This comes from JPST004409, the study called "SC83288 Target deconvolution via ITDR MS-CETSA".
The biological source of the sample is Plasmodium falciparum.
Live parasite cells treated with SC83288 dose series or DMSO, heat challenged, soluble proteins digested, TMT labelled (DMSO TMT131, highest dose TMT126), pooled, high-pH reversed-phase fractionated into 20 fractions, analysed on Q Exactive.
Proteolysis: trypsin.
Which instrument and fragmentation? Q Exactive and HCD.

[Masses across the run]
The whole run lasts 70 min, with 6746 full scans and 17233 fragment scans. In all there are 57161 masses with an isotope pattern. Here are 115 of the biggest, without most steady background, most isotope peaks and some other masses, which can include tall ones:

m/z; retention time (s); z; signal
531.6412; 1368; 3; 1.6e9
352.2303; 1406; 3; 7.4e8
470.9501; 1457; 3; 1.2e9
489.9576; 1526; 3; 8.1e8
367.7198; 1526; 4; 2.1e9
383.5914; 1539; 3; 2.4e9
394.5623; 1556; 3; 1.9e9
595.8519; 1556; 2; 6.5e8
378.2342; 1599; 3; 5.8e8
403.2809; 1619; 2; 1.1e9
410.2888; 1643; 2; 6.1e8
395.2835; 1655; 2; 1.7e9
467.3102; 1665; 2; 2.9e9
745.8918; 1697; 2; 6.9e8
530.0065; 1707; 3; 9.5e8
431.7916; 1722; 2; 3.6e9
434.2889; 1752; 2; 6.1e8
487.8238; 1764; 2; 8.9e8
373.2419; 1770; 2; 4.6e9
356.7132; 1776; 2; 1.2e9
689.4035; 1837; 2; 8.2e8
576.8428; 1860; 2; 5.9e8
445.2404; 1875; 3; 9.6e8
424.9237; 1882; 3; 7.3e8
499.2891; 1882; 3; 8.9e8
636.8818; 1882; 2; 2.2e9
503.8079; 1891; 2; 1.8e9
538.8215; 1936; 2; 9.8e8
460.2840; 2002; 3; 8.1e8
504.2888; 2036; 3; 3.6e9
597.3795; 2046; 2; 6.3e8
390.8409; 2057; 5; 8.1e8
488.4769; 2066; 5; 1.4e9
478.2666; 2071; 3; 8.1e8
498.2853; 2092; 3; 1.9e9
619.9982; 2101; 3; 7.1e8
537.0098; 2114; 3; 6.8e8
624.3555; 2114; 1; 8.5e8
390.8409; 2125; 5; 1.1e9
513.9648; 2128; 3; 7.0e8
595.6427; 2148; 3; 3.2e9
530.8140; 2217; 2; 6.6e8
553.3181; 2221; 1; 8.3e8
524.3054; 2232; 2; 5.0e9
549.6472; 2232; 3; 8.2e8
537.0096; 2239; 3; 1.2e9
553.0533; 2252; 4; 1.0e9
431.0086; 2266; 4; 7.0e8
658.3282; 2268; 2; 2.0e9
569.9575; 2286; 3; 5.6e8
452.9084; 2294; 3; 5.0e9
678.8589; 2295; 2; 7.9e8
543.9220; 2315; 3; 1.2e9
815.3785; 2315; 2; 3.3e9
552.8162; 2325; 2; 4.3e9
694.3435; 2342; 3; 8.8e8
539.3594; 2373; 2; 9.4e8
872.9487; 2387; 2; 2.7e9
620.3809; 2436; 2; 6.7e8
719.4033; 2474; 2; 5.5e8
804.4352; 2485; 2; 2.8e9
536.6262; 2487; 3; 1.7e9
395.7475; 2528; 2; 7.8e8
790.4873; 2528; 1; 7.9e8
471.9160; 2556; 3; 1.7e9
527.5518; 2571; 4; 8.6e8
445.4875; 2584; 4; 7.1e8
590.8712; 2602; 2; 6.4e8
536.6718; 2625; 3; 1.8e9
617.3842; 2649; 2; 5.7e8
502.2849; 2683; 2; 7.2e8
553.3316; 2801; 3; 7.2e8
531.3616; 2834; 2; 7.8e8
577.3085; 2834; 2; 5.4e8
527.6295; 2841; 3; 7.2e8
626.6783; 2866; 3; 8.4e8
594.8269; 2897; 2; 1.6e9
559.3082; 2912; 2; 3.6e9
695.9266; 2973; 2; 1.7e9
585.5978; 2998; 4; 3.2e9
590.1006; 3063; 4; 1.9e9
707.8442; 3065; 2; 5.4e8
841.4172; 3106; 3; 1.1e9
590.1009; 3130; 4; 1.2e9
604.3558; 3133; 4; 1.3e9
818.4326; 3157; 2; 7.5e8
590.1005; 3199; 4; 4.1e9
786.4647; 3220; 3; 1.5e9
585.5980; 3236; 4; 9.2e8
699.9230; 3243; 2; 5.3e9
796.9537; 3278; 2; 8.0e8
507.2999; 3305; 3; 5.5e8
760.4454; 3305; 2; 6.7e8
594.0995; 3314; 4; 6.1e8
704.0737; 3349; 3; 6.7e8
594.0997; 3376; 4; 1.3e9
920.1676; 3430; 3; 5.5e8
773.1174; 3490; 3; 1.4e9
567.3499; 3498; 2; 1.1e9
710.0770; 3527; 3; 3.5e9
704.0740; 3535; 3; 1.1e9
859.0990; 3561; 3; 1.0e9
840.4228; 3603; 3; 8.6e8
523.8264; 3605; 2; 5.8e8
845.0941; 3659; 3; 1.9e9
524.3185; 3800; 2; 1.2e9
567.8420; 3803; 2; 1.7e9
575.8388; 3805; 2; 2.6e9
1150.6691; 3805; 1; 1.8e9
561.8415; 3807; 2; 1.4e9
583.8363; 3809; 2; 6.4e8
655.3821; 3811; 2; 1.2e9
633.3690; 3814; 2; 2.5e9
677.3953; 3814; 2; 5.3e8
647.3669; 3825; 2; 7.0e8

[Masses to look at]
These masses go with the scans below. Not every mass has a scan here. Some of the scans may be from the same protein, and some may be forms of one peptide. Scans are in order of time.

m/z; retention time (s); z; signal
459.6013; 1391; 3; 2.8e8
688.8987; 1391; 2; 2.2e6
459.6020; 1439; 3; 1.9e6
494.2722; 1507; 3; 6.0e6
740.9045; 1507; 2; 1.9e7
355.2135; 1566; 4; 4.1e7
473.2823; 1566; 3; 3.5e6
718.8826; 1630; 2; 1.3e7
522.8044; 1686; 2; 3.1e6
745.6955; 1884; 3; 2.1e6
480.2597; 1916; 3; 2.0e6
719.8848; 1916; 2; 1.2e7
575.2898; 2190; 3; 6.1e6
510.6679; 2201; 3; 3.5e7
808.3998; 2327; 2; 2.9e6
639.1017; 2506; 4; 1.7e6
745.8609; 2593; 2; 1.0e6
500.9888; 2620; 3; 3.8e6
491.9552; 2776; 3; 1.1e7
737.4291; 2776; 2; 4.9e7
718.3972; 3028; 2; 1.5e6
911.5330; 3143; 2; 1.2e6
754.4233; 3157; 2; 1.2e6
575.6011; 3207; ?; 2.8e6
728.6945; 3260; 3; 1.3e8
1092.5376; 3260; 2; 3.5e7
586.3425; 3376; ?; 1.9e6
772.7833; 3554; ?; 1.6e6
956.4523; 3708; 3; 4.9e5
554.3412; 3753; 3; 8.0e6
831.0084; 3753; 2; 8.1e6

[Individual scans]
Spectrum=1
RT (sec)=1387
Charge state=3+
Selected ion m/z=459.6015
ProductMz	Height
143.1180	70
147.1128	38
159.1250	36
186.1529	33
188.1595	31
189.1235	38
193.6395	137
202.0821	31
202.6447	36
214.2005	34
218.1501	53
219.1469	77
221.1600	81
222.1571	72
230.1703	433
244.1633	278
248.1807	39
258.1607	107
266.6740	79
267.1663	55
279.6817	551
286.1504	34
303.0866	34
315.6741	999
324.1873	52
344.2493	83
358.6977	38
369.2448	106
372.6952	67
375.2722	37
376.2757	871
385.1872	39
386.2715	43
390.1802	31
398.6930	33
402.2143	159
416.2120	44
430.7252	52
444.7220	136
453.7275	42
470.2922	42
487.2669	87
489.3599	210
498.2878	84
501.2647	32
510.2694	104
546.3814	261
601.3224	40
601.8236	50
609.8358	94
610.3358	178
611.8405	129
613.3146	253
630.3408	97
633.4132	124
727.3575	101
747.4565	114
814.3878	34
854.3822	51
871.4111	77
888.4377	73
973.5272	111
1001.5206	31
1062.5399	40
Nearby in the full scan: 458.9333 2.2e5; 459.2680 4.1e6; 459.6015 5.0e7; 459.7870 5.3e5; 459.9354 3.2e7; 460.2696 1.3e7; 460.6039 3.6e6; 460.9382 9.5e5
ID: [TMT6plex]-REDNSGLK[TMT6plex]
Probability correct: 99%
Other possibilities: nothing close
Identified fragments: 193.6395 -> b1++, 202.0821 -> internal NS, 230.1703 -> whole tag, 258.1607 -> b2++, 315.6741 -> b3++, 372.6952 -> b4++, 376.2757 -> y1, 386.2715 -> b1, 416.2120 -> b5++, 444.7220 -> b6++, 489.3599 -> y2, 498.2878 -> b2-NH3, 501.2647 -> b7++, 546.3814 -> y3, 613.3146 -> b3-NH3, 630.3408 -> b3, 633.4132 -> y4, 727.3575 -> b4-NH3, 747.4565 -> y5, 814.3878 -> b5-NH3, 871.4111 -> b6-NH3, 888.4377 -> b6, 973.5272 -> a7, 1001.5206 -> b7

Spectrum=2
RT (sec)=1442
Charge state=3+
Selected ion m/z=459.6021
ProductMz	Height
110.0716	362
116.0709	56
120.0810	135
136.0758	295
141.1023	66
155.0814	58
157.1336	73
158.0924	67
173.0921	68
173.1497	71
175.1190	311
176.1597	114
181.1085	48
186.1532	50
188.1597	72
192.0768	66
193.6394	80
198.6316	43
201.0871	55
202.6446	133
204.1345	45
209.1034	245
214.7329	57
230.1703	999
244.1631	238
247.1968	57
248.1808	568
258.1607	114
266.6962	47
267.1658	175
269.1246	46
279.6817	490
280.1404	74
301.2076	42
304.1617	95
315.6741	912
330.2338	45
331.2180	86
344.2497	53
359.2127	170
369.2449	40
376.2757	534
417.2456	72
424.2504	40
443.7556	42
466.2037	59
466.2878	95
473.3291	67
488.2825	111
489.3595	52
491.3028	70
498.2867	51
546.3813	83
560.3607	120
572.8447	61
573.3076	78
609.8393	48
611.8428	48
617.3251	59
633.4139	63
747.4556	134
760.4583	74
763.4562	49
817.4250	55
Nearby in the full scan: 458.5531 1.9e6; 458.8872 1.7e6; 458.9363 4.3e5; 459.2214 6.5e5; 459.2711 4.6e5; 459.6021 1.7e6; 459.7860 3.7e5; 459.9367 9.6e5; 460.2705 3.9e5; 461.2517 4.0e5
The same precursor as scan 1. The peaks in common include scan 1's b1++, b2++, b3++, y1, y2, y3, y4 and y5.
ID: [TMT6plex]-REDNSGLK[TMT6plex]
Probability correct: 99%
Other possibilities: nothing close
Identified fragments: 193.6394 -> b1++, 230.1703 -> whole tag, 258.1607 -> b2++, 315.6741 -> b3++, 376.2757 -> y1, 489.3595 -> y2, 498.2867 -> b2-NH3, 546.3813 -> y3, 633.4139 -> y4, 747.4556 -> y5

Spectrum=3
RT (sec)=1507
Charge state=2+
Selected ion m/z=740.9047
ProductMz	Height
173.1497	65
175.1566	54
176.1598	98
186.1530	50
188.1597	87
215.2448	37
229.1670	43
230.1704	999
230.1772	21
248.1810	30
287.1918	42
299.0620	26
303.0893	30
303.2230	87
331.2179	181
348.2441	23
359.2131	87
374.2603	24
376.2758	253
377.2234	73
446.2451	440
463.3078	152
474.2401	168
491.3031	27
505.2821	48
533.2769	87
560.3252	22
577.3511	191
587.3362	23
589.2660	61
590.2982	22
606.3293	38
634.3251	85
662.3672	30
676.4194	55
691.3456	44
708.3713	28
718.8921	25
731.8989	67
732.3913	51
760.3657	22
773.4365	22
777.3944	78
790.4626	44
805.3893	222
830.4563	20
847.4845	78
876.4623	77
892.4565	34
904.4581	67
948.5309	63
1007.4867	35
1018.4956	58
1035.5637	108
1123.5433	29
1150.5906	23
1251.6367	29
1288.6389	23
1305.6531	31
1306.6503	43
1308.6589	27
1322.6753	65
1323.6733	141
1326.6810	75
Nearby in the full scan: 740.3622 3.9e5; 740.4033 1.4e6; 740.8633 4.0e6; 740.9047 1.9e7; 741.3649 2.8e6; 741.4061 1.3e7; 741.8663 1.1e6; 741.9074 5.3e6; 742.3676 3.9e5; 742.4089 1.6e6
ID: [TMT6plex]-TDSTGNVNSK[TMT6plex]
Probability correct: 99%
Other possibilities: nothing close
Identified fragments: 230.1704 -> whole tag, 303.2230 -> a1, 331.2179 -> b1, 376.2758 -> y1, 446.2451 -> b2, 463.3078 -> y2, 505.2821 -> a3, 533.2769 -> b3, 560.3252 -> y3-NH3, 577.3511 -> y3, 606.3293 -> a4, 634.3251 -> b4, 676.4194 -> y4, 691.3456 -> b5, 731.8989 -> prec-H2O++, 732.3913 -> prec-NH3++, 773.4365 -> y5-NH3, 777.3944 -> a6, 790.4626 -> y5, 805.3893 -> b6, 830.4563 -> y6-NH3, 847.4845 -> y6, 876.4623 -> a7, 904.4581 -> b7, 948.5309 -> y7, 1018.4956 -> b8, 1035.5637 -> y8, 1150.5906 -> y9

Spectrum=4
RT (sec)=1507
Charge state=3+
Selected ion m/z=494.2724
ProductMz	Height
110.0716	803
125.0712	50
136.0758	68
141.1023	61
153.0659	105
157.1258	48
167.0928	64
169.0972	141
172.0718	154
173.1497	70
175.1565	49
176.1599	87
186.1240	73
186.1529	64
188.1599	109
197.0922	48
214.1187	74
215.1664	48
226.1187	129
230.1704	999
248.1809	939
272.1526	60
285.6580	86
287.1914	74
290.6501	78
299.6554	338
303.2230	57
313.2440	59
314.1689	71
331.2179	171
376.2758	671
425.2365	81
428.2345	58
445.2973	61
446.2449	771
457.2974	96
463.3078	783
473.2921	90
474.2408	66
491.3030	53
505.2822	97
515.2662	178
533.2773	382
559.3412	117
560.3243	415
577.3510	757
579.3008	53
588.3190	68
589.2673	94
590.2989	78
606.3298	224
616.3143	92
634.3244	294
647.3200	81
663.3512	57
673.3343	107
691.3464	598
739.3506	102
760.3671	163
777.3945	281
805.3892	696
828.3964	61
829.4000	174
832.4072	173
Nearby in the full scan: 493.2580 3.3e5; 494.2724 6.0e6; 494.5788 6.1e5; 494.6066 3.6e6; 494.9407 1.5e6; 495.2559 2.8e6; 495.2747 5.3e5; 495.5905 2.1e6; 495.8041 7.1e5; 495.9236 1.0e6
Same neutral mass as scan 3, in a different charge state and at about the same time. Recurring here: scan 3's b2, b3, b4, b5, b6, y1, y2 and y3.
ID: [TMT6plex]-TDSTGNVNSK[TMT6plex]
Probability correct: 99%
Other possibilities: nothing close
Identified fragments: 172.0718 -> internal GN, 186.1240 -> internal NV-CO, 214.1187 -> internal NV, 230.1704 -> whole tag, 303.2230 -> a1, 331.2179 -> b1, 376.2758 -> y1, 428.2345 -> b2-H2O, 445.2973 -> y2-H2O, 446.2449 -> b2, 463.3078 -> y2, 505.2822 -> a3, 515.2662 -> b3-H2O, 533.2773 -> b3, 559.3412 -> y3-H2O, 560.3243 -> y3-NH3, 577.3510 -> y3, 606.3298 -> a4, 616.3143 -> b4-H2O, 634.3244 -> b4, 663.3512 -> a5, 673.3343 -> b5-H2O, 691.3464 -> b5, 777.3945 -> a6, 805.3892 -> b6

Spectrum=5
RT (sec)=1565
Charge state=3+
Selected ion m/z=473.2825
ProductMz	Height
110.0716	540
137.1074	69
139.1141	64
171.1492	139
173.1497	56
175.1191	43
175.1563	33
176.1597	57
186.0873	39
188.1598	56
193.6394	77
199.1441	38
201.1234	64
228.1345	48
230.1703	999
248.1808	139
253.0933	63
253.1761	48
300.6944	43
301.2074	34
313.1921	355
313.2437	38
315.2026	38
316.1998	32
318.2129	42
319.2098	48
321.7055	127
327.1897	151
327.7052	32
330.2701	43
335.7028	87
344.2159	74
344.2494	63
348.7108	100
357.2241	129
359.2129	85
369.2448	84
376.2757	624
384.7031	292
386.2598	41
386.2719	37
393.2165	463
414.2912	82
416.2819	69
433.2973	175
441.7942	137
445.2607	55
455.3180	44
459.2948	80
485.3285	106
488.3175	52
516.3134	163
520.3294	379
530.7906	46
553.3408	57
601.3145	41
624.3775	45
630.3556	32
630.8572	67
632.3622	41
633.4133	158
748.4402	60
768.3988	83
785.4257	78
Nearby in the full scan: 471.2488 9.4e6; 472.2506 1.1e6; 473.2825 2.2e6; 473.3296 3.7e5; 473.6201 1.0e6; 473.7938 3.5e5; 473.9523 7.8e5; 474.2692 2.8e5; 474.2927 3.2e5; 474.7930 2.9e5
ID: [TMT6plex]-RFHDISGK[TMT6plex]
Probability correct: 90%
Other possibilities: nothing close
Identified fragments: 110.0716 -> Imm-H, 193.6394 -> b1++, 201.1234 -> internal IS, 230.1703 -> whole tag, 253.0933 -> internal HD, 327.1897 -> b3-NH3++, 335.7028 -> b3++, 376.2757 -> y1, 384.7031 -> b4-NH3++, 386.2719 -> b1, 393.2165 -> b4++, 433.2973 -> y2, 516.3134 -> b2-NH3, 520.3294 -> y3, 633.4133 -> y4, 748.4402 -> y5, 768.3988 -> b4-NH3, 785.4257 -> b4

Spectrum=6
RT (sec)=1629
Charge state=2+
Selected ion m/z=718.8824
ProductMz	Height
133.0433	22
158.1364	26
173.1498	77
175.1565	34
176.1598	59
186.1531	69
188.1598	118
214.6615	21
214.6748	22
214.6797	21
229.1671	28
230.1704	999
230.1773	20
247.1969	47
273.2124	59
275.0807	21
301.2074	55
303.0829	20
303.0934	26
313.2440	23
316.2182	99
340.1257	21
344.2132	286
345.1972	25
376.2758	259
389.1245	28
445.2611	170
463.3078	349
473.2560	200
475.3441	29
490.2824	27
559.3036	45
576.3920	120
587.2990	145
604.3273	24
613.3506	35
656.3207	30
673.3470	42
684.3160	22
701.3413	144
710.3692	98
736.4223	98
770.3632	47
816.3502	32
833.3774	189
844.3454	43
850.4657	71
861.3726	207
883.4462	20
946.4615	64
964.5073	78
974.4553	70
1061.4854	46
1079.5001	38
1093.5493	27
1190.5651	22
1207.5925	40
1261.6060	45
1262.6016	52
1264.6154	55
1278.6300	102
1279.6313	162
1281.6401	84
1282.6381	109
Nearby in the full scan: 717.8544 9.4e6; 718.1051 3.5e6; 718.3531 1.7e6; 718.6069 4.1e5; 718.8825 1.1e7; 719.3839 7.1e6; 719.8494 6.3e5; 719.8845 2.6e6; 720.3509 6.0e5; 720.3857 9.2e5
ID: [TMT6plex]-NENNC[Carbamidomethyl]ISK[TMT6plex]
Probability correct: 98%
Other possibilities: nothing close
Identified fragments: 133.0433 -> Imm-C(cam), 230.1704 -> whole tag, 275.0807 -> internal NC[Carbamidomethyl], 316.2182 -> a1, 344.2132 -> b1, 376.2758 -> y1, 389.1245 -> internal NNC[Carbamidomethyl], 445.2611 -> a2, 463.3078 -> y2, 473.2560 -> b2, 559.3036 -> a3, 576.3920 -> y3, 587.2990 -> b3, 673.3470 -> a4, 684.3160 -> b4-NH3, 701.3413 -> b4, 710.3692 -> prec-NH3++, 736.4223 -> y4, 833.3774 -> a5, 844.3454 -> b5-NH3, 850.4657 -> y5, 861.3726 -> b5, 946.4615 -> a6, 964.5073 -> y6, 974.4553 -> b6, 1061.4854 -> b7, 1093.5493 -> y7

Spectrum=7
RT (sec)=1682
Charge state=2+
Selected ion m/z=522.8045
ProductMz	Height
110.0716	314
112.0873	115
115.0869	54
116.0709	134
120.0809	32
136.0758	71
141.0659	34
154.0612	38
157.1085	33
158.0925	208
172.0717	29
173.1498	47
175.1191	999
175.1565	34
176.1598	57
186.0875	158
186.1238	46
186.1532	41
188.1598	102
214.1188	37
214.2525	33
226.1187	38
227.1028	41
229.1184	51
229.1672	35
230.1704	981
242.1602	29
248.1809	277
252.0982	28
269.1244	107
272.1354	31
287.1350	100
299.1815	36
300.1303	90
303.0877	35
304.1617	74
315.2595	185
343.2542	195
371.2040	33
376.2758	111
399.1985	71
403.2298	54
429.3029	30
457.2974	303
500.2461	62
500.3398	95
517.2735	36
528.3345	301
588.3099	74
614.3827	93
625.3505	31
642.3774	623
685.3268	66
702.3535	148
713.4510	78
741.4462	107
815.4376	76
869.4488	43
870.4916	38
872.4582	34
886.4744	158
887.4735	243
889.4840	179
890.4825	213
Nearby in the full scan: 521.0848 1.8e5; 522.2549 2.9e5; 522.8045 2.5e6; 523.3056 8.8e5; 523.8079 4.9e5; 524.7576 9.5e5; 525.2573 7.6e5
ID: [TMT6plex]-INANVER
Probability correct: 99%
Other possibilities: nothing close
Identified fragments: 112.0873 -> Imm-R-NH3, 157.1085 -> y1-H2O, 158.0925 -> y1-NH3, 175.1191 -> y1, 186.0875 -> internal NA, 186.1238 -> internal NV-CO, 214.1188 -> internal NV, 229.1184 -> internal VE, 230.1704 -> whole tag, 287.1350 -> y2-NH3, 300.1303 -> internal NAN, 304.1617 -> y2, 315.2595 -> a1, 343.2542 -> b1, 399.1985 -> internal NANV, 403.2298 -> y3, 429.3029 -> a2, 457.2974 -> b2, 500.2461 -> y4-NH3, 500.3398 -> a3, 517.2735 -> y4, 528.3345 -> b3, 588.3099 -> y5, 614.3827 -> a4, 625.3505 -> b4-NH3, 642.3774 -> b4, 685.3268 -> y6-NH3, 702.3535 -> y6, 713.4510 -> a5, 741.4462 -> b5, 870.4916 -> b6

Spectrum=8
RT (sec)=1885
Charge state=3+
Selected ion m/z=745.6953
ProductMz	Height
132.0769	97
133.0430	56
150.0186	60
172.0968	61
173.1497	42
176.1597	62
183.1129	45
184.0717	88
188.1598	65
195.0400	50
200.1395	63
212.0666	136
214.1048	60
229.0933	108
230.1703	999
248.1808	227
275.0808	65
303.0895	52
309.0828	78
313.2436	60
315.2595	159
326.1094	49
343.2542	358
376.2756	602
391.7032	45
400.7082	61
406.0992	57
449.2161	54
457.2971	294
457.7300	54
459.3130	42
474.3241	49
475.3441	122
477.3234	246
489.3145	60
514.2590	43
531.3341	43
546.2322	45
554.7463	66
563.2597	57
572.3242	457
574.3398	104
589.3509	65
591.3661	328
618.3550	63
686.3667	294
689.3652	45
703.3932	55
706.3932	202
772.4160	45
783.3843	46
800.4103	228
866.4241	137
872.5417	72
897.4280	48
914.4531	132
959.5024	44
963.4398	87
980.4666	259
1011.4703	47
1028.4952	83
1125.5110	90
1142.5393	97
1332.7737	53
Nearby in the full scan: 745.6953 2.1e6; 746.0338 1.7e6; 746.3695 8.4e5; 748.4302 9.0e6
ID: [TMT6plex]-INDNNNNNINC[Carbamidomethyl]DNTK[TMT6plex]
Probability correct: 90%
Other possibilities: nothing close
Identified fragments: 133.0430 -> Imm-C(cam), 229.0933 -> internal NN, 230.1703 -> whole tag, 275.0808 -> internal NC[Carbamidomethyl], 315.2595 -> a1, 343.2542 -> b1, 376.2756 -> y1, 457.2971 -> b2, 459.3130 -> y2-H2O, 477.3234 -> y2, 572.3242 -> b3, 574.3398 -> y3-NH3, 591.3661 -> y3, 686.3667 -> b4, 689.3652 -> y4-NH3, 706.3932 -> y4, 772.4160 -> a5, 783.3843 -> b5-NH3, 800.4103 -> b5, 866.4241 -> y5, 897.4280 -> b6-NH3, 914.4531 -> b6, 963.4398 -> y6-NH3, 980.4666 -> y6, 1011.4703 -> b7-NH3, 1028.4952 -> b7, 1125.5110 -> b8-NH3, 1142.5393 -> b8

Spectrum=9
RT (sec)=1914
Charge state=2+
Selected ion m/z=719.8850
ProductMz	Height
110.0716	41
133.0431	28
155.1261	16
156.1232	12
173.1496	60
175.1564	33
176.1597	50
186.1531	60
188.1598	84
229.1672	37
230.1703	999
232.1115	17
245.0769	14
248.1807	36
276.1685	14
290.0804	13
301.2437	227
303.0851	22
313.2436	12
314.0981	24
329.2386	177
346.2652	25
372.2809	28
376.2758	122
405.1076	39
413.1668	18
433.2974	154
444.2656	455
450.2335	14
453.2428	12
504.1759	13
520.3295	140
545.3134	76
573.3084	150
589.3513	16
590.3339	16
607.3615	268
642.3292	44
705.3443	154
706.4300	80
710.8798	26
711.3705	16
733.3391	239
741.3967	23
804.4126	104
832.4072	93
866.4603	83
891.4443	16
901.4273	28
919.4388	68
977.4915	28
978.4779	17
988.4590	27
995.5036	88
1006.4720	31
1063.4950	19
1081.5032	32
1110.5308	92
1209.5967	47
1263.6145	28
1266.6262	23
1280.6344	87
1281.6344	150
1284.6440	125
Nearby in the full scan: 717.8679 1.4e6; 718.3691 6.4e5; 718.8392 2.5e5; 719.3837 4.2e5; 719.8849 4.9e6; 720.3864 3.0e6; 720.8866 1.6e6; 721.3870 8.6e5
ID: [TMT6plex]-VDEC[Carbamidomethyl]VSSGK[TMT6plex]
Probability correct: 99%
Other possibilities: nothing close
Identified fragments: 133.0431 -> Imm-C(cam), 230.1703 -> whole tag, 245.0769 -> internal DE, 290.0804 -> internal EC[Carbamidomethyl], 301.2437 -> a1, 329.2386 -> b1, 376.2758 -> y1, 405.1076 -> internal DEC[Carbamidomethyl], 433.2974 -> y2, 444.2656 -> b2, 504.1759 -> internal DEC[Carbamidomethyl]V, 520.3295 -> y3, 545.3134 -> a3, 573.3084 -> b3, 589.3513 -> y4-H2O, 590.3339 -> y4-NH3, 607.3615 -> y4, 705.3443 -> a4, 706.4300 -> y5, 710.8798 -> prec-H2O++, 711.3705 -> prec-NH3++, 733.3391 -> b4, 804.4126 -> a5, 832.4072 -> b5, 866.4603 -> y6, 891.4443 -> a6, 901.4273 -> b6-H2O, 919.4388 -> b6, 977.4915 -> y7-H2O, 978.4779 -> y7-NH3, 988.4590 -> b7-H2O, 995.5036 -> y7, 1006.4720 -> b7, 1063.4950 -> b8, 1110.5308 -> y8

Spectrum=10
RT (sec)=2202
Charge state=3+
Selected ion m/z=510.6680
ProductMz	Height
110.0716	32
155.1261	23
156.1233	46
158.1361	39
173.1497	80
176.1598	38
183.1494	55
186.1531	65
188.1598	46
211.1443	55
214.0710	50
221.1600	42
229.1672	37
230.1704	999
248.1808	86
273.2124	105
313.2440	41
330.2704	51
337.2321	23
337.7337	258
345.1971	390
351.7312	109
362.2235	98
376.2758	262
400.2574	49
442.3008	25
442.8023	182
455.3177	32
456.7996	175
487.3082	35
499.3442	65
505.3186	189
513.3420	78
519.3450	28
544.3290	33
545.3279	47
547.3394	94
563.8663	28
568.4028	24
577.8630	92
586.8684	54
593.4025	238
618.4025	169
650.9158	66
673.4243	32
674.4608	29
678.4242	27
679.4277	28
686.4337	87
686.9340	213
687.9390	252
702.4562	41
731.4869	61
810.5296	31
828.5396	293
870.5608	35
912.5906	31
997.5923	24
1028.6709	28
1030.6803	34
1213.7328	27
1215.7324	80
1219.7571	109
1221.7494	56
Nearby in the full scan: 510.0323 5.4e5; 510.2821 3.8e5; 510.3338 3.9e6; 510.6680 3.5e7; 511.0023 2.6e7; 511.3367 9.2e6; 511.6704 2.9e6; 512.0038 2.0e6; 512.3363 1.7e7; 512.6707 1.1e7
ID: [TMT6plex]-DK[TMT6plex]PLLEK[TMT6plex]
Probability correct: 99%
Other possibilities: nothing close
Identified fragments: 230.1704 -> whole tag, 345.1971 -> b1, 351.7312 -> b2++, 376.2758 -> y1, 400.2574 -> b3++, 456.7996 -> b4++, 487.3082 -> y2-H2O, 505.3186 -> y2, 513.3420 -> b5++, 568.4028 -> internal K[TMT6plex]PL, 577.8630 -> b6++, 593.4025 -> y6++, 618.4025 -> y3, 674.4608 -> a2, 702.4562 -> b2, 731.4869 -> y4, 810.5296 -> y5-H2O, 828.5396 -> y5, 912.5906 -> b4

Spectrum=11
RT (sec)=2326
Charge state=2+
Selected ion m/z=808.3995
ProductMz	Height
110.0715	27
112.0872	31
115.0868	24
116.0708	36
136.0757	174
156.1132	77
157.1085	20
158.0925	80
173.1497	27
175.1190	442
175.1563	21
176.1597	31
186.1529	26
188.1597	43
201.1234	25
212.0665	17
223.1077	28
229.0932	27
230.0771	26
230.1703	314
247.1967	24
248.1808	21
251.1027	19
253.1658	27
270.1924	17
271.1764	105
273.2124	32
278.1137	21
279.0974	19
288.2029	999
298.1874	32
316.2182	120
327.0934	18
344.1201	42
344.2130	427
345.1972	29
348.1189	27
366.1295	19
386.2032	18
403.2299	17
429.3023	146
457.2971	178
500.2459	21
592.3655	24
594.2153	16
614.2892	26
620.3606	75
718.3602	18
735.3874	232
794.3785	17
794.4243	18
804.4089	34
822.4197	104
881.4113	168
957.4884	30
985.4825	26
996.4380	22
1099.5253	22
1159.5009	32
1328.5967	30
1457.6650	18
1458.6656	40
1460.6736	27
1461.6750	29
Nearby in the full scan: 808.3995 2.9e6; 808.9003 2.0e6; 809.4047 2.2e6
ID: [TMT6plex]-NIYDSYNNDIR
Probability correct: 99%
Other possibilities: nothing close
Identified fragments: 112.0872 -> Imm-R-NH3, 136.0757 -> Imm-Y, 157.1085 -> y1-H2O, 158.0925 -> y1-NH3, 175.1190 -> y1, 223.1077 -> internal SY-CO, 229.0932 -> internal NN, 230.0771 -> internal ND, 230.1703 -> whole tag, 251.1027 -> internal SY, 270.1924 -> y2-H2O, 271.1764 -> y2-NH3, 278.1137 -> internal YN, 279.0974 -> internal YD, 288.2029 -> y2, 316.2182 -> a1, 344.1201 -> internal NND, 344.2130 -> b1, 348.1189 -> internal YDS-H2O, 366.1295 -> internal YDS, 386.2032 -> y3-NH3, 403.2299 -> y3, 429.3023 -> a2, 457.2971 -> b2, 500.2459 -> y4-NH3, 592.3655 -> a3, 614.2892 -> y5-NH3, 620.3606 -> b3, 718.3602 -> b4-NH3, 735.3874 -> b4, 794.3785 -> y6, 794.4243 -> a5, 804.4089 -> b5-H2O, 822.4197 -> b5, 881.4113 -> y7, 957.4884 -> a6, 985.4825 -> b6, 996.4380 -> y8, 1099.5253 -> b7, 1159.5009 -> y9, 1328.5967 -> b9

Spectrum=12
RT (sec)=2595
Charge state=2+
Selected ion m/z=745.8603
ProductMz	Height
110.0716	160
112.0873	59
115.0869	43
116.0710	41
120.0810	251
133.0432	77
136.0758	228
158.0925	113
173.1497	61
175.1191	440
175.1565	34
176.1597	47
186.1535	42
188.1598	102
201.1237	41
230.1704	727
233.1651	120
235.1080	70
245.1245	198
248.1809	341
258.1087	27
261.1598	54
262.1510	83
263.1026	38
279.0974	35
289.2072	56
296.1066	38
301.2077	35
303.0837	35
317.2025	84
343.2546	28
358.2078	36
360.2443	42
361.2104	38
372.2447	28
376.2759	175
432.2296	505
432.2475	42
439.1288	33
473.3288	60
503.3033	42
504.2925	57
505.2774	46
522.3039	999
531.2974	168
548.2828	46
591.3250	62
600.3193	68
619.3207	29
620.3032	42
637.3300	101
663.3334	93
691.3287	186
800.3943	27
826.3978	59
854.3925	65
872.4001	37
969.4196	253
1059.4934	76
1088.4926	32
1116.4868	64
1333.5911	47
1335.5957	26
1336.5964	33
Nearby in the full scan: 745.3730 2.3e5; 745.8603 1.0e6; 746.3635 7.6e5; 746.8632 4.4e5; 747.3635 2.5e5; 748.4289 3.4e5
ID: [TMT6plex]-SDVC[Carbamidomethyl]YN[Deamidated]FISR
Probability correct: 99%
Other possibilities: nothing close
Identified fragments: 112.0873 -> Imm-R-NH3, 120.0810 -> Imm-F, 133.0432 -> Imm-C(cam), 136.0758 -> Imm-Y, 158.0925 -> y1-NH3, 175.1191 -> y1, 201.1237 -> internal IS, 230.1704 -> whole tag, 233.1651 -> internal FI-CO, 235.1080 -> internal N[Deamidated]F-CO, 245.1245 -> y2-NH3, 261.1598 -> internal FI, 262.1510 -> y2, 263.1026 -> internal N[Deamidated]F, 279.0974 -> internal YN[Deamidated], 289.2072 -> a1, 317.2025 -> b1, 358.2078 -> y3-NH3, 432.2296 -> b2, 439.1288 -> internal C[Carbamidomethyl]YN[Deamidated], 503.3033 -> a3, 504.2925 -> y4-H2O, 505.2774 -> y4-NH3, 522.3039 -> y4, 531.2974 -> b3, 619.3207 -> y5-H2O, 620.3032 -> y5-NH3, 637.3300 -> y5, 663.3334 -> a4, 691.3287 -> b4, 800.3943 -> y6, 826.3978 -> a5, 854.3925 -> b5, 969.4196 -> b6, 1059.4934 -> y8, 1088.4926 -> a7, 1116.4868 -> b7

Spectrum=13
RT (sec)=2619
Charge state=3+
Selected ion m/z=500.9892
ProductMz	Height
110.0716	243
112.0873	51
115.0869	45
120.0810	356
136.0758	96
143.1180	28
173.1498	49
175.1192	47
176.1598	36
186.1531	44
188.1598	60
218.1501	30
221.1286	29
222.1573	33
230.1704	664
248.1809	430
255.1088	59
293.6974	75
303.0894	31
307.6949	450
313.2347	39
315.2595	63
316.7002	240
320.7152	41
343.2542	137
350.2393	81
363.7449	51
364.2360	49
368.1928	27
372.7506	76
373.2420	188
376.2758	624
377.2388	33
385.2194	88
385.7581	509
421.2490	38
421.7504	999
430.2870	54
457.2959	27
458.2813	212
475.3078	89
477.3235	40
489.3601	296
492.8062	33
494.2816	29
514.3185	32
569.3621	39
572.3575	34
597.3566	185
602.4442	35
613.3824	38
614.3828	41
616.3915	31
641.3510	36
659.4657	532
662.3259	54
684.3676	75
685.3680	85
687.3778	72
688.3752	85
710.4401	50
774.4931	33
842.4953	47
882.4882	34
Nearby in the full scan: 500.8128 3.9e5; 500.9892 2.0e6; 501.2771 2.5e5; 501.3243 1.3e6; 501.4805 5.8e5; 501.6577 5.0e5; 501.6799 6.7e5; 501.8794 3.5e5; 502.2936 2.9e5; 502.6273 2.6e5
ID: [TMT6plex]-IDRLN[Deamidated]GIIK[TMT6plex]
Probability correct: 99%
Other possibilities: nothing close
Identified fragments: 112.0873 -> Imm-R-NH3, 230.1704 -> whole tag, 307.6949 -> b3++, 315.2595 -> a1, 343.2542 -> b1, 364.2360 -> b4++, 376.2758 -> y1, 385.2194 -> internal DRL, 421.7504 -> b5++, 430.2870 -> a2, 458.2813 -> b2, 489.3601 -> y2, 597.3566 -> b3-NH3, 602.4442 -> y3, 614.3828 -> b3, 659.4657 -> y4, 710.4401 -> b4-NH3, 774.4931 -> y5, 842.4953 -> b5, 882.4882 -> b6-NH3

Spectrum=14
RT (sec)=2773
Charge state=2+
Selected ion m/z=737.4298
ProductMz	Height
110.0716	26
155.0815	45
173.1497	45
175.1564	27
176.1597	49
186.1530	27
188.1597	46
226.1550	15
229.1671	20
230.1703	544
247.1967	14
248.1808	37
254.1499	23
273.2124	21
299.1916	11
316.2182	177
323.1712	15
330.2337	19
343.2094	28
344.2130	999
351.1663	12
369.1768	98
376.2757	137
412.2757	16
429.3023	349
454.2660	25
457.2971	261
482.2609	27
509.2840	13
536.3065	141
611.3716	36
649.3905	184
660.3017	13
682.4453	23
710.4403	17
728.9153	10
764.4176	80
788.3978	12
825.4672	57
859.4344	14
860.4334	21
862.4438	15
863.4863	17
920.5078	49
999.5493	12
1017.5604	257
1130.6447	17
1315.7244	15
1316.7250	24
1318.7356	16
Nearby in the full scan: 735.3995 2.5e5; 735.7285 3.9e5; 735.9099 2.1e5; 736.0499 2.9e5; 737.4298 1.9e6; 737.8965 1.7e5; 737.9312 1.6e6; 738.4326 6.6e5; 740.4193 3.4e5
ID: [TMT6plex]-NIPGVDLC[Carbamidomethyl]K[TMT6plex]
Probability correct: 99%
Other possibilities: nothing close
Identified fragments: 155.0815 -> internal PG, 230.1703 -> whole tag, 254.1499 -> internal PGV, 316.2182 -> a1, 344.2130 -> b1, 369.1768 -> internal PGVD, 376.2757 -> y1, 429.3023 -> a2, 457.2971 -> b2, 482.2609 -> internal PGVDL, 509.2840 -> y7++, 536.3065 -> y2, 611.3716 -> b4, 649.3905 -> y3, 682.4453 -> a5, 710.4403 -> b5, 728.9153 -> prec-NH3++, 764.4176 -> y4, 825.4672 -> b6, 863.4863 -> y5, 920.5078 -> y6, 999.5493 -> y7-H2O, 1017.5604 -> y7, 1130.6447 -> y8

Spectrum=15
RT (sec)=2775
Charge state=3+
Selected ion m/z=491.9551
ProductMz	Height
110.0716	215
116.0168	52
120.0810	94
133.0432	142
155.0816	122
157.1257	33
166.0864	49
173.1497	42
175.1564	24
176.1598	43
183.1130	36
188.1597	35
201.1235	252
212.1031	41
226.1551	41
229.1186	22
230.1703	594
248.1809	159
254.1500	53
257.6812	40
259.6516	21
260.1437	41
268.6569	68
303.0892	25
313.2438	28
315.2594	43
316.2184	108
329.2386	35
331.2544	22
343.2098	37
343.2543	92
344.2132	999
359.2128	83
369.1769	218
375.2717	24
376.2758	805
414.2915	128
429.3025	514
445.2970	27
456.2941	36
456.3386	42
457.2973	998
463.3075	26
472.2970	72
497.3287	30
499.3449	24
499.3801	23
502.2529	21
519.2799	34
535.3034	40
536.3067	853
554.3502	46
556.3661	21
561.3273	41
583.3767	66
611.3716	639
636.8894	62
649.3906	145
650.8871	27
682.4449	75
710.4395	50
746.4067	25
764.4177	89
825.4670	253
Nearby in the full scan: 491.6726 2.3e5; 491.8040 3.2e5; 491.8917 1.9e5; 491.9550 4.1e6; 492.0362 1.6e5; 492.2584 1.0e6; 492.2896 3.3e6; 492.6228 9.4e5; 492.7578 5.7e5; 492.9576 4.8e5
The same neutral mass as scan 14, in a different charge state and at about the same time. Shared peaks include that scan's b2, b4, b5, b6, y1, y2, y3 and y4.
ID: [TMT6plex]-NIPGVDLC[Carbamidomethyl]K[TMT6plex]
Probability correct: 99%
Other possibilities: nothing close
Identified fragments: 133.0432 -> Imm-C(cam), 155.0816 -> internal PG, 201.1235 -> internal DL-CO, 229.1186 -> internal DL, 230.1703 -> whole tag, 254.1500 -> internal PGV, 260.1437 -> y2-NH3++, 268.6569 -> y2++, 316.2184 -> a1, 344.2132 -> b1, 369.1769 -> internal PGVD, 376.2758 -> y1, 429.3025 -> a2, 457.2973 -> b2, 519.2799 -> y2-NH3, 536.3067 -> y2, 554.3502 -> b3, 583.3767 -> a4, 611.3716 -> b4, 649.3906 -> y3, 682.4449 -> a5, 710.4395 -> b5, 746.4067 -> y4-H2O, 764.4177 -> y4, 825.4670 -> b6

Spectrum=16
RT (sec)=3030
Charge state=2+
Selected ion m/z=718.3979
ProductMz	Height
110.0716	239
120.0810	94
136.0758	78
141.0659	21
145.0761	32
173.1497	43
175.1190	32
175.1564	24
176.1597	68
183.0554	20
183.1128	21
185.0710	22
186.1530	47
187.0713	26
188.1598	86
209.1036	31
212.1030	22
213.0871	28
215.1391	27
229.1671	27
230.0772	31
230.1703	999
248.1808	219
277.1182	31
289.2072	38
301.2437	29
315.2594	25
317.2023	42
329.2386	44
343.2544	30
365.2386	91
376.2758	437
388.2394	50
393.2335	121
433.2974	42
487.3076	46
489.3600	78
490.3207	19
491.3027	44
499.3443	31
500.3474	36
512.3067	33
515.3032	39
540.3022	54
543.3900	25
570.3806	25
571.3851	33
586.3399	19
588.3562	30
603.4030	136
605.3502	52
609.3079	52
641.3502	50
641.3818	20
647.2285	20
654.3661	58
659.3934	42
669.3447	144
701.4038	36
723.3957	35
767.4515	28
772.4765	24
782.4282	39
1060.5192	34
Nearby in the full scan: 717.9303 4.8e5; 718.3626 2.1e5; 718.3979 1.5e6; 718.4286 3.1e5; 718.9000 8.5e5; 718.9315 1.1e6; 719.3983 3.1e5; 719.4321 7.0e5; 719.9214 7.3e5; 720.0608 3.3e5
ID: [TMT6plex]-YFELYDK[TMT6plex]
Probability correct: 98%
Other possibilities: nothing close
Identified fragments: 120.0810 -> Imm-F, 136.0758 -> Imm-Y, 230.1703 -> whole tag, 365.2386 -> a1, 376.2758 -> y1, 393.2335 -> b1, 491.3027 -> y2, 512.3067 -> a2, 540.3022 -> b2, 641.3502 -> a3, 654.3661 -> y3, 669.3447 -> b3, 767.4515 -> y4, 782.4282 -> b4, 1060.5192 -> b6

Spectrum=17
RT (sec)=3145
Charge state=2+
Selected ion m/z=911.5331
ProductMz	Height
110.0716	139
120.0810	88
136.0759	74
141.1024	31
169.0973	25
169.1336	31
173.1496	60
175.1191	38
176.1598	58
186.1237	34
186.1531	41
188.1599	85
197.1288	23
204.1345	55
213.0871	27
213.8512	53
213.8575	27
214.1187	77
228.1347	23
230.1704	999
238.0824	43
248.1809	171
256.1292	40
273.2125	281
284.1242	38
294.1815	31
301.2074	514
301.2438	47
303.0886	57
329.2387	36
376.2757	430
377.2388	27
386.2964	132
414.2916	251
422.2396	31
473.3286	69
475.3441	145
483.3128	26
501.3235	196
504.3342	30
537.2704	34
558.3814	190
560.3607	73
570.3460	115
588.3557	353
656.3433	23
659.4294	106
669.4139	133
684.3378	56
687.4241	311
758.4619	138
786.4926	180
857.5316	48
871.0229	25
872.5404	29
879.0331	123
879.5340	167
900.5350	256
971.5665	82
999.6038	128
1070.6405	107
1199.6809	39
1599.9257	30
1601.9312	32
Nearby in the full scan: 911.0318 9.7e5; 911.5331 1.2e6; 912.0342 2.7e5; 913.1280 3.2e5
ID: [TMT6plex]-AISSVVNVAEM[Oxidation]VK[TMT6plex] as its M+1 isotope
Probability correct: 99%
Other possibilities: nothing close
Identified fragments: 186.1237 -> internal VN-CO, 214.1187 -> internal VN, 230.1704 -> whole tag, 273.2125 -> a1, 301.2074 -> b1, 376.2757 -> y1, 386.2964 -> a2, 414.2916 -> b2, 473.3286 -> a3, 475.3441 -> y2, 483.3128 -> b3-H2O, 501.3235 -> b3, 558.3814 -> y3-CH4SO, 560.3607 -> a4, 570.3460 -> b4-H2O, 588.3557 -> b4, 659.4294 -> a5, 669.4139 -> b5-H2O, 687.4241 -> b5, 758.4619 -> y5-CH4SO, 786.4926 -> b6, 857.5316 -> y6-CH4SO, 872.5404 -> a7, 879.0331 -> prec-CH4SO++, 879.5340 -> prec-CH4SO++ M+1, 900.5350 -> b7, 971.5665 -> y7-CH4SO, 999.6038 -> b8, 1070.6405 -> b9, 1199.6809 -> b10

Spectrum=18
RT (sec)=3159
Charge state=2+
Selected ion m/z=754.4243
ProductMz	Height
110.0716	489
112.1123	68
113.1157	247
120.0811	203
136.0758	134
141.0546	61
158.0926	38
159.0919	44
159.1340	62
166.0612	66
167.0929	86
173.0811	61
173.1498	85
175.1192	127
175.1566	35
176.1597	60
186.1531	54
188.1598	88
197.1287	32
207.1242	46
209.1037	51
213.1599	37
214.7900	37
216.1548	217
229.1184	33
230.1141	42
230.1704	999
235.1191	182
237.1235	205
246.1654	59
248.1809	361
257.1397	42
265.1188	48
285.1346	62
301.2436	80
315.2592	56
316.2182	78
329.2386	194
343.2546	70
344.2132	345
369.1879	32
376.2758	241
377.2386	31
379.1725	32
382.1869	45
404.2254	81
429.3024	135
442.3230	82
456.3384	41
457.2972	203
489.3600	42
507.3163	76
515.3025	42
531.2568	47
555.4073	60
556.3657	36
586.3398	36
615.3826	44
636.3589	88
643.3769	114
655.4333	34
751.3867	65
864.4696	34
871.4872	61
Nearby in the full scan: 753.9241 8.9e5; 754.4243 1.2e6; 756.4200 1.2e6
ID: [TMT6plex]-NLWIDEMK[TMT6plex] as its M+1 isotope
Probability correct: 99%
Other possibilities: nothing close
Identified fragments: 159.0919 -> Imm-W, 230.1704 -> whole tag, 316.2182 -> a1, 344.2132 -> b1, 376.2758 -> y1, 429.3024 -> a2, 457.2972 -> b2, 507.3163 -> y2, 615.3826 -> a3, 636.3589 -> y3, 643.3769 -> b3, 751.3867 -> y4, 864.4696 -> y5, 871.4872 -> b5

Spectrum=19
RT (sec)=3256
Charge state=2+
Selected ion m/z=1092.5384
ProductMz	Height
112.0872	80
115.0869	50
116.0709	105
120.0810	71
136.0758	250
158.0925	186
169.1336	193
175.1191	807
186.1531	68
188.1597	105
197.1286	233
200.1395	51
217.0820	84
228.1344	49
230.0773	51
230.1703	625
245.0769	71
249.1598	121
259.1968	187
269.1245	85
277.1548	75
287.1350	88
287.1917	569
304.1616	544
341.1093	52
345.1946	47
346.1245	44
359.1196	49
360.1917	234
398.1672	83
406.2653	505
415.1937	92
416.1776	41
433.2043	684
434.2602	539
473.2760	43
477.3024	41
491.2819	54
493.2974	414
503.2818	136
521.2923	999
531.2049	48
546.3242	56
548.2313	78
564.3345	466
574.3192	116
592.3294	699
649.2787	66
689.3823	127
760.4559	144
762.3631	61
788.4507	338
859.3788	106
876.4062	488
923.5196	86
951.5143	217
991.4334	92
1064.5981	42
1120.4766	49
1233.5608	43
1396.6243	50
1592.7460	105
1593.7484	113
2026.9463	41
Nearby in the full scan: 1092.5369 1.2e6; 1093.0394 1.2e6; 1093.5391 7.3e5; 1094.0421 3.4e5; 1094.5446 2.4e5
ID: [TMT6plex]-GFSAPVYIEDNLTDEER
Probability correct: 99%
Other possibilities: nothing close
Identified fragments: 112.0872 -> Imm-R-NH3, 120.0810 -> Imm-F, 136.0758 -> Imm-Y, 158.0925 -> y1-NH3, 169.1336 -> internal PV-CO, 175.1191 -> y1, 197.1286 -> internal PV, 200.1395 -> internal NL-CO, 217.0820 -> internal TD, 228.1344 -> internal NL, 230.0773 -> internal DN, 230.1703 -> whole tag, 245.0769 -> internal ED, 249.1598 -> internal YI-CO, 259.1968 -> a1, 277.1548 -> internal YI, 287.1350 -> y2-NH3, 287.1917 -> b1, 304.1616 -> y2, 341.1093 -> internal EDN-H2O, 346.1245 -> internal TDE, 359.1196 -> internal EDN, 360.1917 -> internal PVY, 406.2653 -> a2, 415.1937 -> y3-H2O, 416.1776 -> y3-NH3, 433.2043 -> y3, 434.2602 -> b2, 473.2760 -> internal PVYI, 493.2974 -> a3, 503.2818 -> b3-H2O, 521.2923 -> b3, 531.2049 -> y4-NH3, 548.2313 -> y4, 564.3345 -> a4, 574.3192 -> b4-H2O, 592.3294 -> b4, 649.2787 -> y5, 689.3823 -> b5, 760.4559 -> a6, 762.3631 -> y6, 788.4507 -> b6, 859.3788 -> y7-NH3, 876.4062 -> y7, 923.5196 -> a7, 951.5143 -> b7, 991.4334 -> y8, 1064.5981 -> b8, 1120.4766 -> y9, 1233.5608 -> y10, 1396.6243 -> y11, 1592.7460 -> y13, 1593.7484 -> y13 M+1

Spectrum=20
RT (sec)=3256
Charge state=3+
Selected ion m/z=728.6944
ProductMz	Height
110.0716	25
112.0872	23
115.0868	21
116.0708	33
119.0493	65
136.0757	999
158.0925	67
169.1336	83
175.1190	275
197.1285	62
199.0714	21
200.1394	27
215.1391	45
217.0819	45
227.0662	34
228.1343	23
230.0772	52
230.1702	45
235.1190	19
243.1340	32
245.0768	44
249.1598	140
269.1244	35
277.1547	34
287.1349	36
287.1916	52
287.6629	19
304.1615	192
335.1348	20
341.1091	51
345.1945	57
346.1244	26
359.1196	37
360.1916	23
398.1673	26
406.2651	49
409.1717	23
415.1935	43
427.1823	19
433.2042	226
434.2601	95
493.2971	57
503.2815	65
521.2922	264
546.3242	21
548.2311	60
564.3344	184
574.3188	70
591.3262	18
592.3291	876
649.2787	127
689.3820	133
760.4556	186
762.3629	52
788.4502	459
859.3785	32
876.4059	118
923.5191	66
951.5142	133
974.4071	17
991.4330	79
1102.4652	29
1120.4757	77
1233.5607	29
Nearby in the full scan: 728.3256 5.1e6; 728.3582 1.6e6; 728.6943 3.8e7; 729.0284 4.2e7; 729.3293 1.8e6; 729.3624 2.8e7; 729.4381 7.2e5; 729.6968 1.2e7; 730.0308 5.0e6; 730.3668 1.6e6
Same neutral mass as scan 19, at another charge and at about the same time. Recurring here: scan 19's y3, y4, y5, y6, y7, y8, y9 and y10.
ID: [TMT6plex]-GFSAPVYIEDNLTDEER
Probability correct: 99%
Other possibilities: nothing close
Identified fragments: 112.0872 -> Imm-R-NH3, 136.0757 -> Imm-Y, 158.0925 -> y1-NH3, 169.1336 -> internal PV-CO, 175.1190 -> y1, 197.1285 -> internal PV, 199.0714 -> internal TD-H2O, 200.1394 -> internal NL-CO, 215.1391 -> internal LT, 217.0819 -> internal TD, 227.0662 -> internal ED-H2O, 228.1343 -> internal NL, 230.0772 -> internal DN, 230.1702 -> whole tag, 243.1340 -> internal IE, 245.0768 -> internal ED, 249.1598 -> internal YI-CO, 277.1547 -> internal YI, 287.1349 -> y2-NH3, 287.1916 -> b1, 304.1615 -> y2, 341.1091 -> internal EDN-H2O, 346.1244 -> internal TDE, 359.1196 -> internal EDN, 360.1916 -> internal PVY, 406.2651 -> a2, 415.1935 -> y3-H2O, 433.2042 -> y3, 434.2601 -> b2, 493.2971 -> a3, 503.2815 -> b3-H2O, 521.2922 -> b3, 548.2311 -> y4, 564.3344 -> a4, 574.3188 -> b4-H2O, 592.3291 -> b4, 649.2787 -> y5, 689.3820 -> b5, 760.4556 -> a6, 762.3629 -> y6, 788.4502 -> b6, 859.3785 -> y7-NH3, 876.4059 -> y7, 923.5191 -> a7, 951.5142 -> b7, 974.4071 -> y8-NH3, 991.4330 -> y8, 1102.4652 -> y9-H2O, 1120.4757 -> y9, 1233.5607 -> y10

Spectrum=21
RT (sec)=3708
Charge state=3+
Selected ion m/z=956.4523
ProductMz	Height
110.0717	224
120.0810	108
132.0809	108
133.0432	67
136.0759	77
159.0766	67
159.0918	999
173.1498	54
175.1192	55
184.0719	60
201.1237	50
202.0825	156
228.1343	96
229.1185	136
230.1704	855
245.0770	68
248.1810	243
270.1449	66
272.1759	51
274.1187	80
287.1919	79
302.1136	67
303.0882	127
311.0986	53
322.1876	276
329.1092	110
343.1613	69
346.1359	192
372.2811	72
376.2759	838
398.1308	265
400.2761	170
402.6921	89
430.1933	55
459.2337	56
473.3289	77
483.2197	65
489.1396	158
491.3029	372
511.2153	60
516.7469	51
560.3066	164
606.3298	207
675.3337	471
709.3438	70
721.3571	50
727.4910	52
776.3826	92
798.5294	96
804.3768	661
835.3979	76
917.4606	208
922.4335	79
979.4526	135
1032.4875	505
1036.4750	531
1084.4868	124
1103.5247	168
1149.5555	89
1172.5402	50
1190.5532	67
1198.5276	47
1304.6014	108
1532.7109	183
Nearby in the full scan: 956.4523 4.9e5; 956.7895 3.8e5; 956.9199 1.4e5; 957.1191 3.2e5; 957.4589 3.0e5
ID: [TMT6plex]-GIC[Carbamidomethyl]DELDASNLDWLGGSNDN[Deamidated]DK[TMT6plex]
Probability correct: 99%
Other possibilities: nothing close
Identified fragments: 133.0432 -> Imm-C(cam), 159.0766 -> internal AS, 159.0918 -> Imm-W, 184.0719 -> internal SN-H2O, 201.1237 -> internal LD-CO, 202.0825 -> internal SN, 228.1343 -> internal NL, 229.1185 -> internal LD, 230.1704 -> whole tag, 245.0770 -> internal DE, 274.1187 -> internal DW-CO, 287.1919 -> b1, 302.1136 -> internal DW, 343.1613 -> internal NLD, 372.2811 -> a2, 376.2759 -> y1, 400.2761 -> b2, 430.1933 -> internal SNLD, 491.3029 -> y2, 560.3066 -> b3, 606.3298 -> y3, 675.3337 -> b4, 721.3571 -> y4, 776.3826 -> a5, 804.3768 -> b5, 835.3979 -> y5, 917.4606 -> b6, 922.4335 -> y6, 979.4526 -> y7, 1032.4875 -> b7, 1036.4750 -> y8, 1103.5247 -> b8, 1149.5555 -> y9, 1172.5402 -> b9-H2O, 1190.5532 -> b9, 1304.6014 -> b10, 1532.7109 -> b12

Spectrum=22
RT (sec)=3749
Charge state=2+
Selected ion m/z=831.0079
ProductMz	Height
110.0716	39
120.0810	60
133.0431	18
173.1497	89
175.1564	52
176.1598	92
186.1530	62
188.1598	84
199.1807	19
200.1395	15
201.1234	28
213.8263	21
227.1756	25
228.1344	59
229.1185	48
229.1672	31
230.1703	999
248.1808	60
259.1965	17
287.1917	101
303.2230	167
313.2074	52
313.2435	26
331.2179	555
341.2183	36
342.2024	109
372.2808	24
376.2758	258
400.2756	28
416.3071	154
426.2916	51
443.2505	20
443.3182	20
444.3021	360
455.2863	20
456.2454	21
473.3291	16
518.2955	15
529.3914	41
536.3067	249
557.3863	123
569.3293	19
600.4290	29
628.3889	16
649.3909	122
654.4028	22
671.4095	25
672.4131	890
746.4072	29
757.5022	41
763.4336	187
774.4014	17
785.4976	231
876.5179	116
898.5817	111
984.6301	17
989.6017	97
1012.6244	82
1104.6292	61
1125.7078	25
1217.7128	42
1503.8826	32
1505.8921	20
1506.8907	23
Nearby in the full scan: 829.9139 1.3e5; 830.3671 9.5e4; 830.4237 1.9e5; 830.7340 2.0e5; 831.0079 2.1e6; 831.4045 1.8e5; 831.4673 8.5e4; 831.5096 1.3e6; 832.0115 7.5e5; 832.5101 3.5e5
ID: [TMT6plex]-TIIDIINLC[Carbamidomethyl]K[TMT6plex]
Probability correct: 99%
Other possibilities: nothing close
Identified fragments: 133.0431 -> Imm-C(cam), 199.1807 -> internal II-CO, 200.1395 -> internal IN-CO, 201.1234 -> internal ID-CO, 227.1756 -> internal II, 228.1344 -> internal IN, 229.1185 -> internal ID, 230.1703 -> whole tag, 303.2230 -> a1, 331.2179 -> b1, 341.2183 -> internal IIN, 342.2024 -> internal IID, 376.2758 -> y1, 416.3071 -> a2, 426.2916 -> b2-H2O, 444.3021 -> b2, 455.2863 -> internal IIDI, 456.2454 -> internal DIIN, 518.2955 -> y2-H2O, 529.3914 -> a3, 536.3067 -> y2, 557.3863 -> b3, 649.3909 -> y3, 654.4028 -> b4-H2O, 672.4131 -> b4, 746.4072 -> y4-NH3, 757.5022 -> a5, 763.4336 -> y4, 785.4976 -> b5, 876.5179 -> y5, 898.5817 -> b6, 984.6301 -> a7, 989.6017 -> y6, 1012.6244 -> b7, 1104.6292 -> y7, 1125.7078 -> b8, 1217.7128 -> y8

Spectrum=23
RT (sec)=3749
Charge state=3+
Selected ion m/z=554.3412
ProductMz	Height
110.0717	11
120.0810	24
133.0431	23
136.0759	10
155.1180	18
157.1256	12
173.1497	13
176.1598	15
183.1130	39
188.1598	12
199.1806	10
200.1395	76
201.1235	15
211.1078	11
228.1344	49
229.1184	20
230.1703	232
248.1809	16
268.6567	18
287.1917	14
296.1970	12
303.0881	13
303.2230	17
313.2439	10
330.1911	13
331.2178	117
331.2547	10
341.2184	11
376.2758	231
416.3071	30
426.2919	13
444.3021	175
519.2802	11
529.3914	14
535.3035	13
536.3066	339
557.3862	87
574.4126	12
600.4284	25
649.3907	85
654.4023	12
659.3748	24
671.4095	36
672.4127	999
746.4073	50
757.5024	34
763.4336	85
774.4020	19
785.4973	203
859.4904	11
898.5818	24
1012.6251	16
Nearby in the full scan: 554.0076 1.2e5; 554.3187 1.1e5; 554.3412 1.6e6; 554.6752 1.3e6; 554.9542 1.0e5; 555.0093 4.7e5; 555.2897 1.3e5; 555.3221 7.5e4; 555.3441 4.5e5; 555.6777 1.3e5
Same neutral mass as scan 22, in a different charge state and at about the same time. Recurring here: that scan's b4, b5, b6, b7, y1, y2, y3 and y4.
ID: [TMT6plex]-TIIDIINLC[Carbamidomethyl]K[TMT6plex]
Probability correct: 99%
Other possibilities: nothing close
Identified fragments: 133.0431 -> Imm-C(cam), 200.1395 -> internal IN-CO, 201.1235 -> internal ID-CO, 228.1344 -> internal IN, 229.1184 -> internal ID, 230.1703 -> whole tag, 268.6567 -> y2++, 303.2230 -> a1, 331.2178 -> b1, 341.2184 -> internal IIN, 376.2758 -> y1, 416.3071 -> a2, 426.2919 -> b2-H2O, 444.3021 -> b2, 519.2802 -> y2-NH3, 529.3914 -> a3, 536.3066 -> y2, 557.3862 -> b3, 649.3907 -> y3, 654.4023 -> b4-H2O, 672.4127 -> b4, 746.4073 -> y4-NH3, 757.5024 -> a5, 763.4336 -> y4, 785.4973 -> b5, 859.4904 -> y5-NH3, 898.5818 -> b6, 1012.6251 -> b7

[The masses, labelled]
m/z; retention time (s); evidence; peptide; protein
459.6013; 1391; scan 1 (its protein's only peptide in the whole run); [TMT6plex]-REDNSGLK[TMT6plex]; ALBA2 (rests on one peptide)
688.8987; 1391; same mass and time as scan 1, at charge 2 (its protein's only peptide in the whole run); [TMT6plex]-REDNSGLK[TMT6plex]; ALBA2 (rests on one peptide)
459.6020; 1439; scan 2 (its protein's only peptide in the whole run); [TMT6plex]-REDNSGLK[TMT6plex]; ALBA2 (rests on one peptide)
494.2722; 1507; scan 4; [TMT6plex]-TDSTGNVNSK[TMT6plex]; Putative papain-like cysteine prorease (A0A0E4B249)
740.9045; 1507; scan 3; [TMT6plex]-TDSTGNVNSK[TMT6plex]; Putative papain-like cysteine prorease (A0A0E4B249)
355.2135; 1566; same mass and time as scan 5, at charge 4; [TMT6plex]-RFHDISGK[TMT6plex]; M1AAP
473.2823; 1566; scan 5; [TMT6plex]-RFHDISGK[TMT6plex]; M1AAP
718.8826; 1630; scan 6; [TMT6plex]-NENNC[Carbamidomethyl]ISK[TMT6plex]; Putative papain-like cysteine prorease (A0A0E4B249)
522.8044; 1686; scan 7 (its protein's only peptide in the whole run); [TMT6plex]-INANVER; U5 small nuclear ribonucleoprotein component, putative (Q8IJZ9) (rests on one peptide)
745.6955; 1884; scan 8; [TMT6plex]-INDNNNNNINC[Carbamidomethyl]DNTK[TMT6plex]; ATP-dependent RNA helicase DDX60, putative (Q8I3B4)
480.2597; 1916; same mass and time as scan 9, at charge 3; [TMT6plex]-VDEC[Carbamidomethyl]VSSGK[TMT6plex]; ATP-dependent RNA helicase DDX60, putative (Q8I3B4)
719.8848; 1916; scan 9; [TMT6plex]-VDEC[Carbamidomethyl]VSSGK[TMT6plex]; ATP-dependent RNA helicase DDX60, putative (Q8I3B4)
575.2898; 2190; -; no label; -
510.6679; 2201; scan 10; [TMT6plex]-DK[TMT6plex]PLLEK[TMT6plex]; ALB of Bos taurus, a contaminant
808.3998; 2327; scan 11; [TMT6plex]-NIYDSYNNDIR; ATP-dependent RNA helicase DDX60, putative (Q8I3B4)
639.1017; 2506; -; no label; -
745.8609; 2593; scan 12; [TMT6plex]-SDVC[Carbamidomethyl]YN[Deamidated]FISR; Putative papain-like cysteine prorease (A0A0E4B249)
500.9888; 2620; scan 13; [TMT6plex]-IDRLN[Deamidated]GIIK[TMT6plex]; 26S proteasome regulatory subunit p55, putative (Q8IJM0)
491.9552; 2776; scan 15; [TMT6plex]-NIPGVDLC[Carbamidomethyl]K[TMT6plex]; Large ribosomal subunit protein uL4 (Q8I431)
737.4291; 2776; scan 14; [TMT6plex]-NIPGVDLC[Carbamidomethyl]K[TMT6plex]; Large ribosomal subunit protein uL4 (Q8I431)
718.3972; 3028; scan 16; [TMT6plex]-YFELYDK[TMT6plex]; M1AAP
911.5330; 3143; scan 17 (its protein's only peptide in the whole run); [TMT6plex]-AISSVVNVAEM[Oxidation]VK[TMT6plex] as its M+1 isotope; ALBA2 (rests on one peptide)
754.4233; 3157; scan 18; [TMT6plex]-NLWIDEMK[TMT6plex] as its M+1 isotope; 26S proteasome regulatory subunit p55, putative (Q8IJM0)
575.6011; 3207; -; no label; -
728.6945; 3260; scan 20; [TMT6plex]-GFSAPVYIEDNLTDEER; M1AAP
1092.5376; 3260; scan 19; [TMT6plex]-GFSAPVYIEDNLTDEER; M1AAP
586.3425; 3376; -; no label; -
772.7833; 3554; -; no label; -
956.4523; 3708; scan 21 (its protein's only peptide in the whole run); [TMT6plex]-GIC[Carbamidomethyl]DELDASNLDWLGGSNDN[Deamidated]DK[TMT6plex]; pnppase (rests on one peptide)
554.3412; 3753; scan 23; [TMT6plex]-TIIDIINLC[Carbamidomethyl]K[TMT6plex]; 26S proteasome regulatory subunit p55, putative (Q8IJM0)
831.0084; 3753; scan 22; [TMT6plex]-TIIDIINLC[Carbamidomethyl]K[TMT6plex]; 26S proteasome regulatory subunit p55, putative (Q8IJM0)

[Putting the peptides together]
- Scans 1, 2 and 17: 2 peptides of DNA/RNA-binding protein ALBA2 (ALBA2, Q8IDN4). These scans cover residues 48-60 and 81-88 of its 211 residues.
- Scans 3, 4, 6 and 12: 3 peptides of Putative papain-like cysteine prorease (Pfa_SERA9, A0A0E4B249). These scans cover residues 71-80, 291-300 and 499-506 of its 932 residues.
- Scans 5, 16, 19 and 20: 3 peptides of Aminopeptidase N (M1AAP, O96935). These scans cover residues 735-751, 942-948 and 1009-1016 of its 1085 residues.
- Scans 8, 9 and 11: 3 peptides of ATP-dependent RNA helicase DDX60, putative (PF3D7_0903400, Q8I3B4). These scans cover residues 286-296, 1124-1132 and 1579-1593 of its 2536 residues.
- Scans 13, 18, 22 and 23: 3 peptides of 26S proteasome regulatory subunit p55, putative (PF3D7_1017900, Q8IJM0). These scans cover residues 105-114, 266-273 and 404-412 of its 467 residues.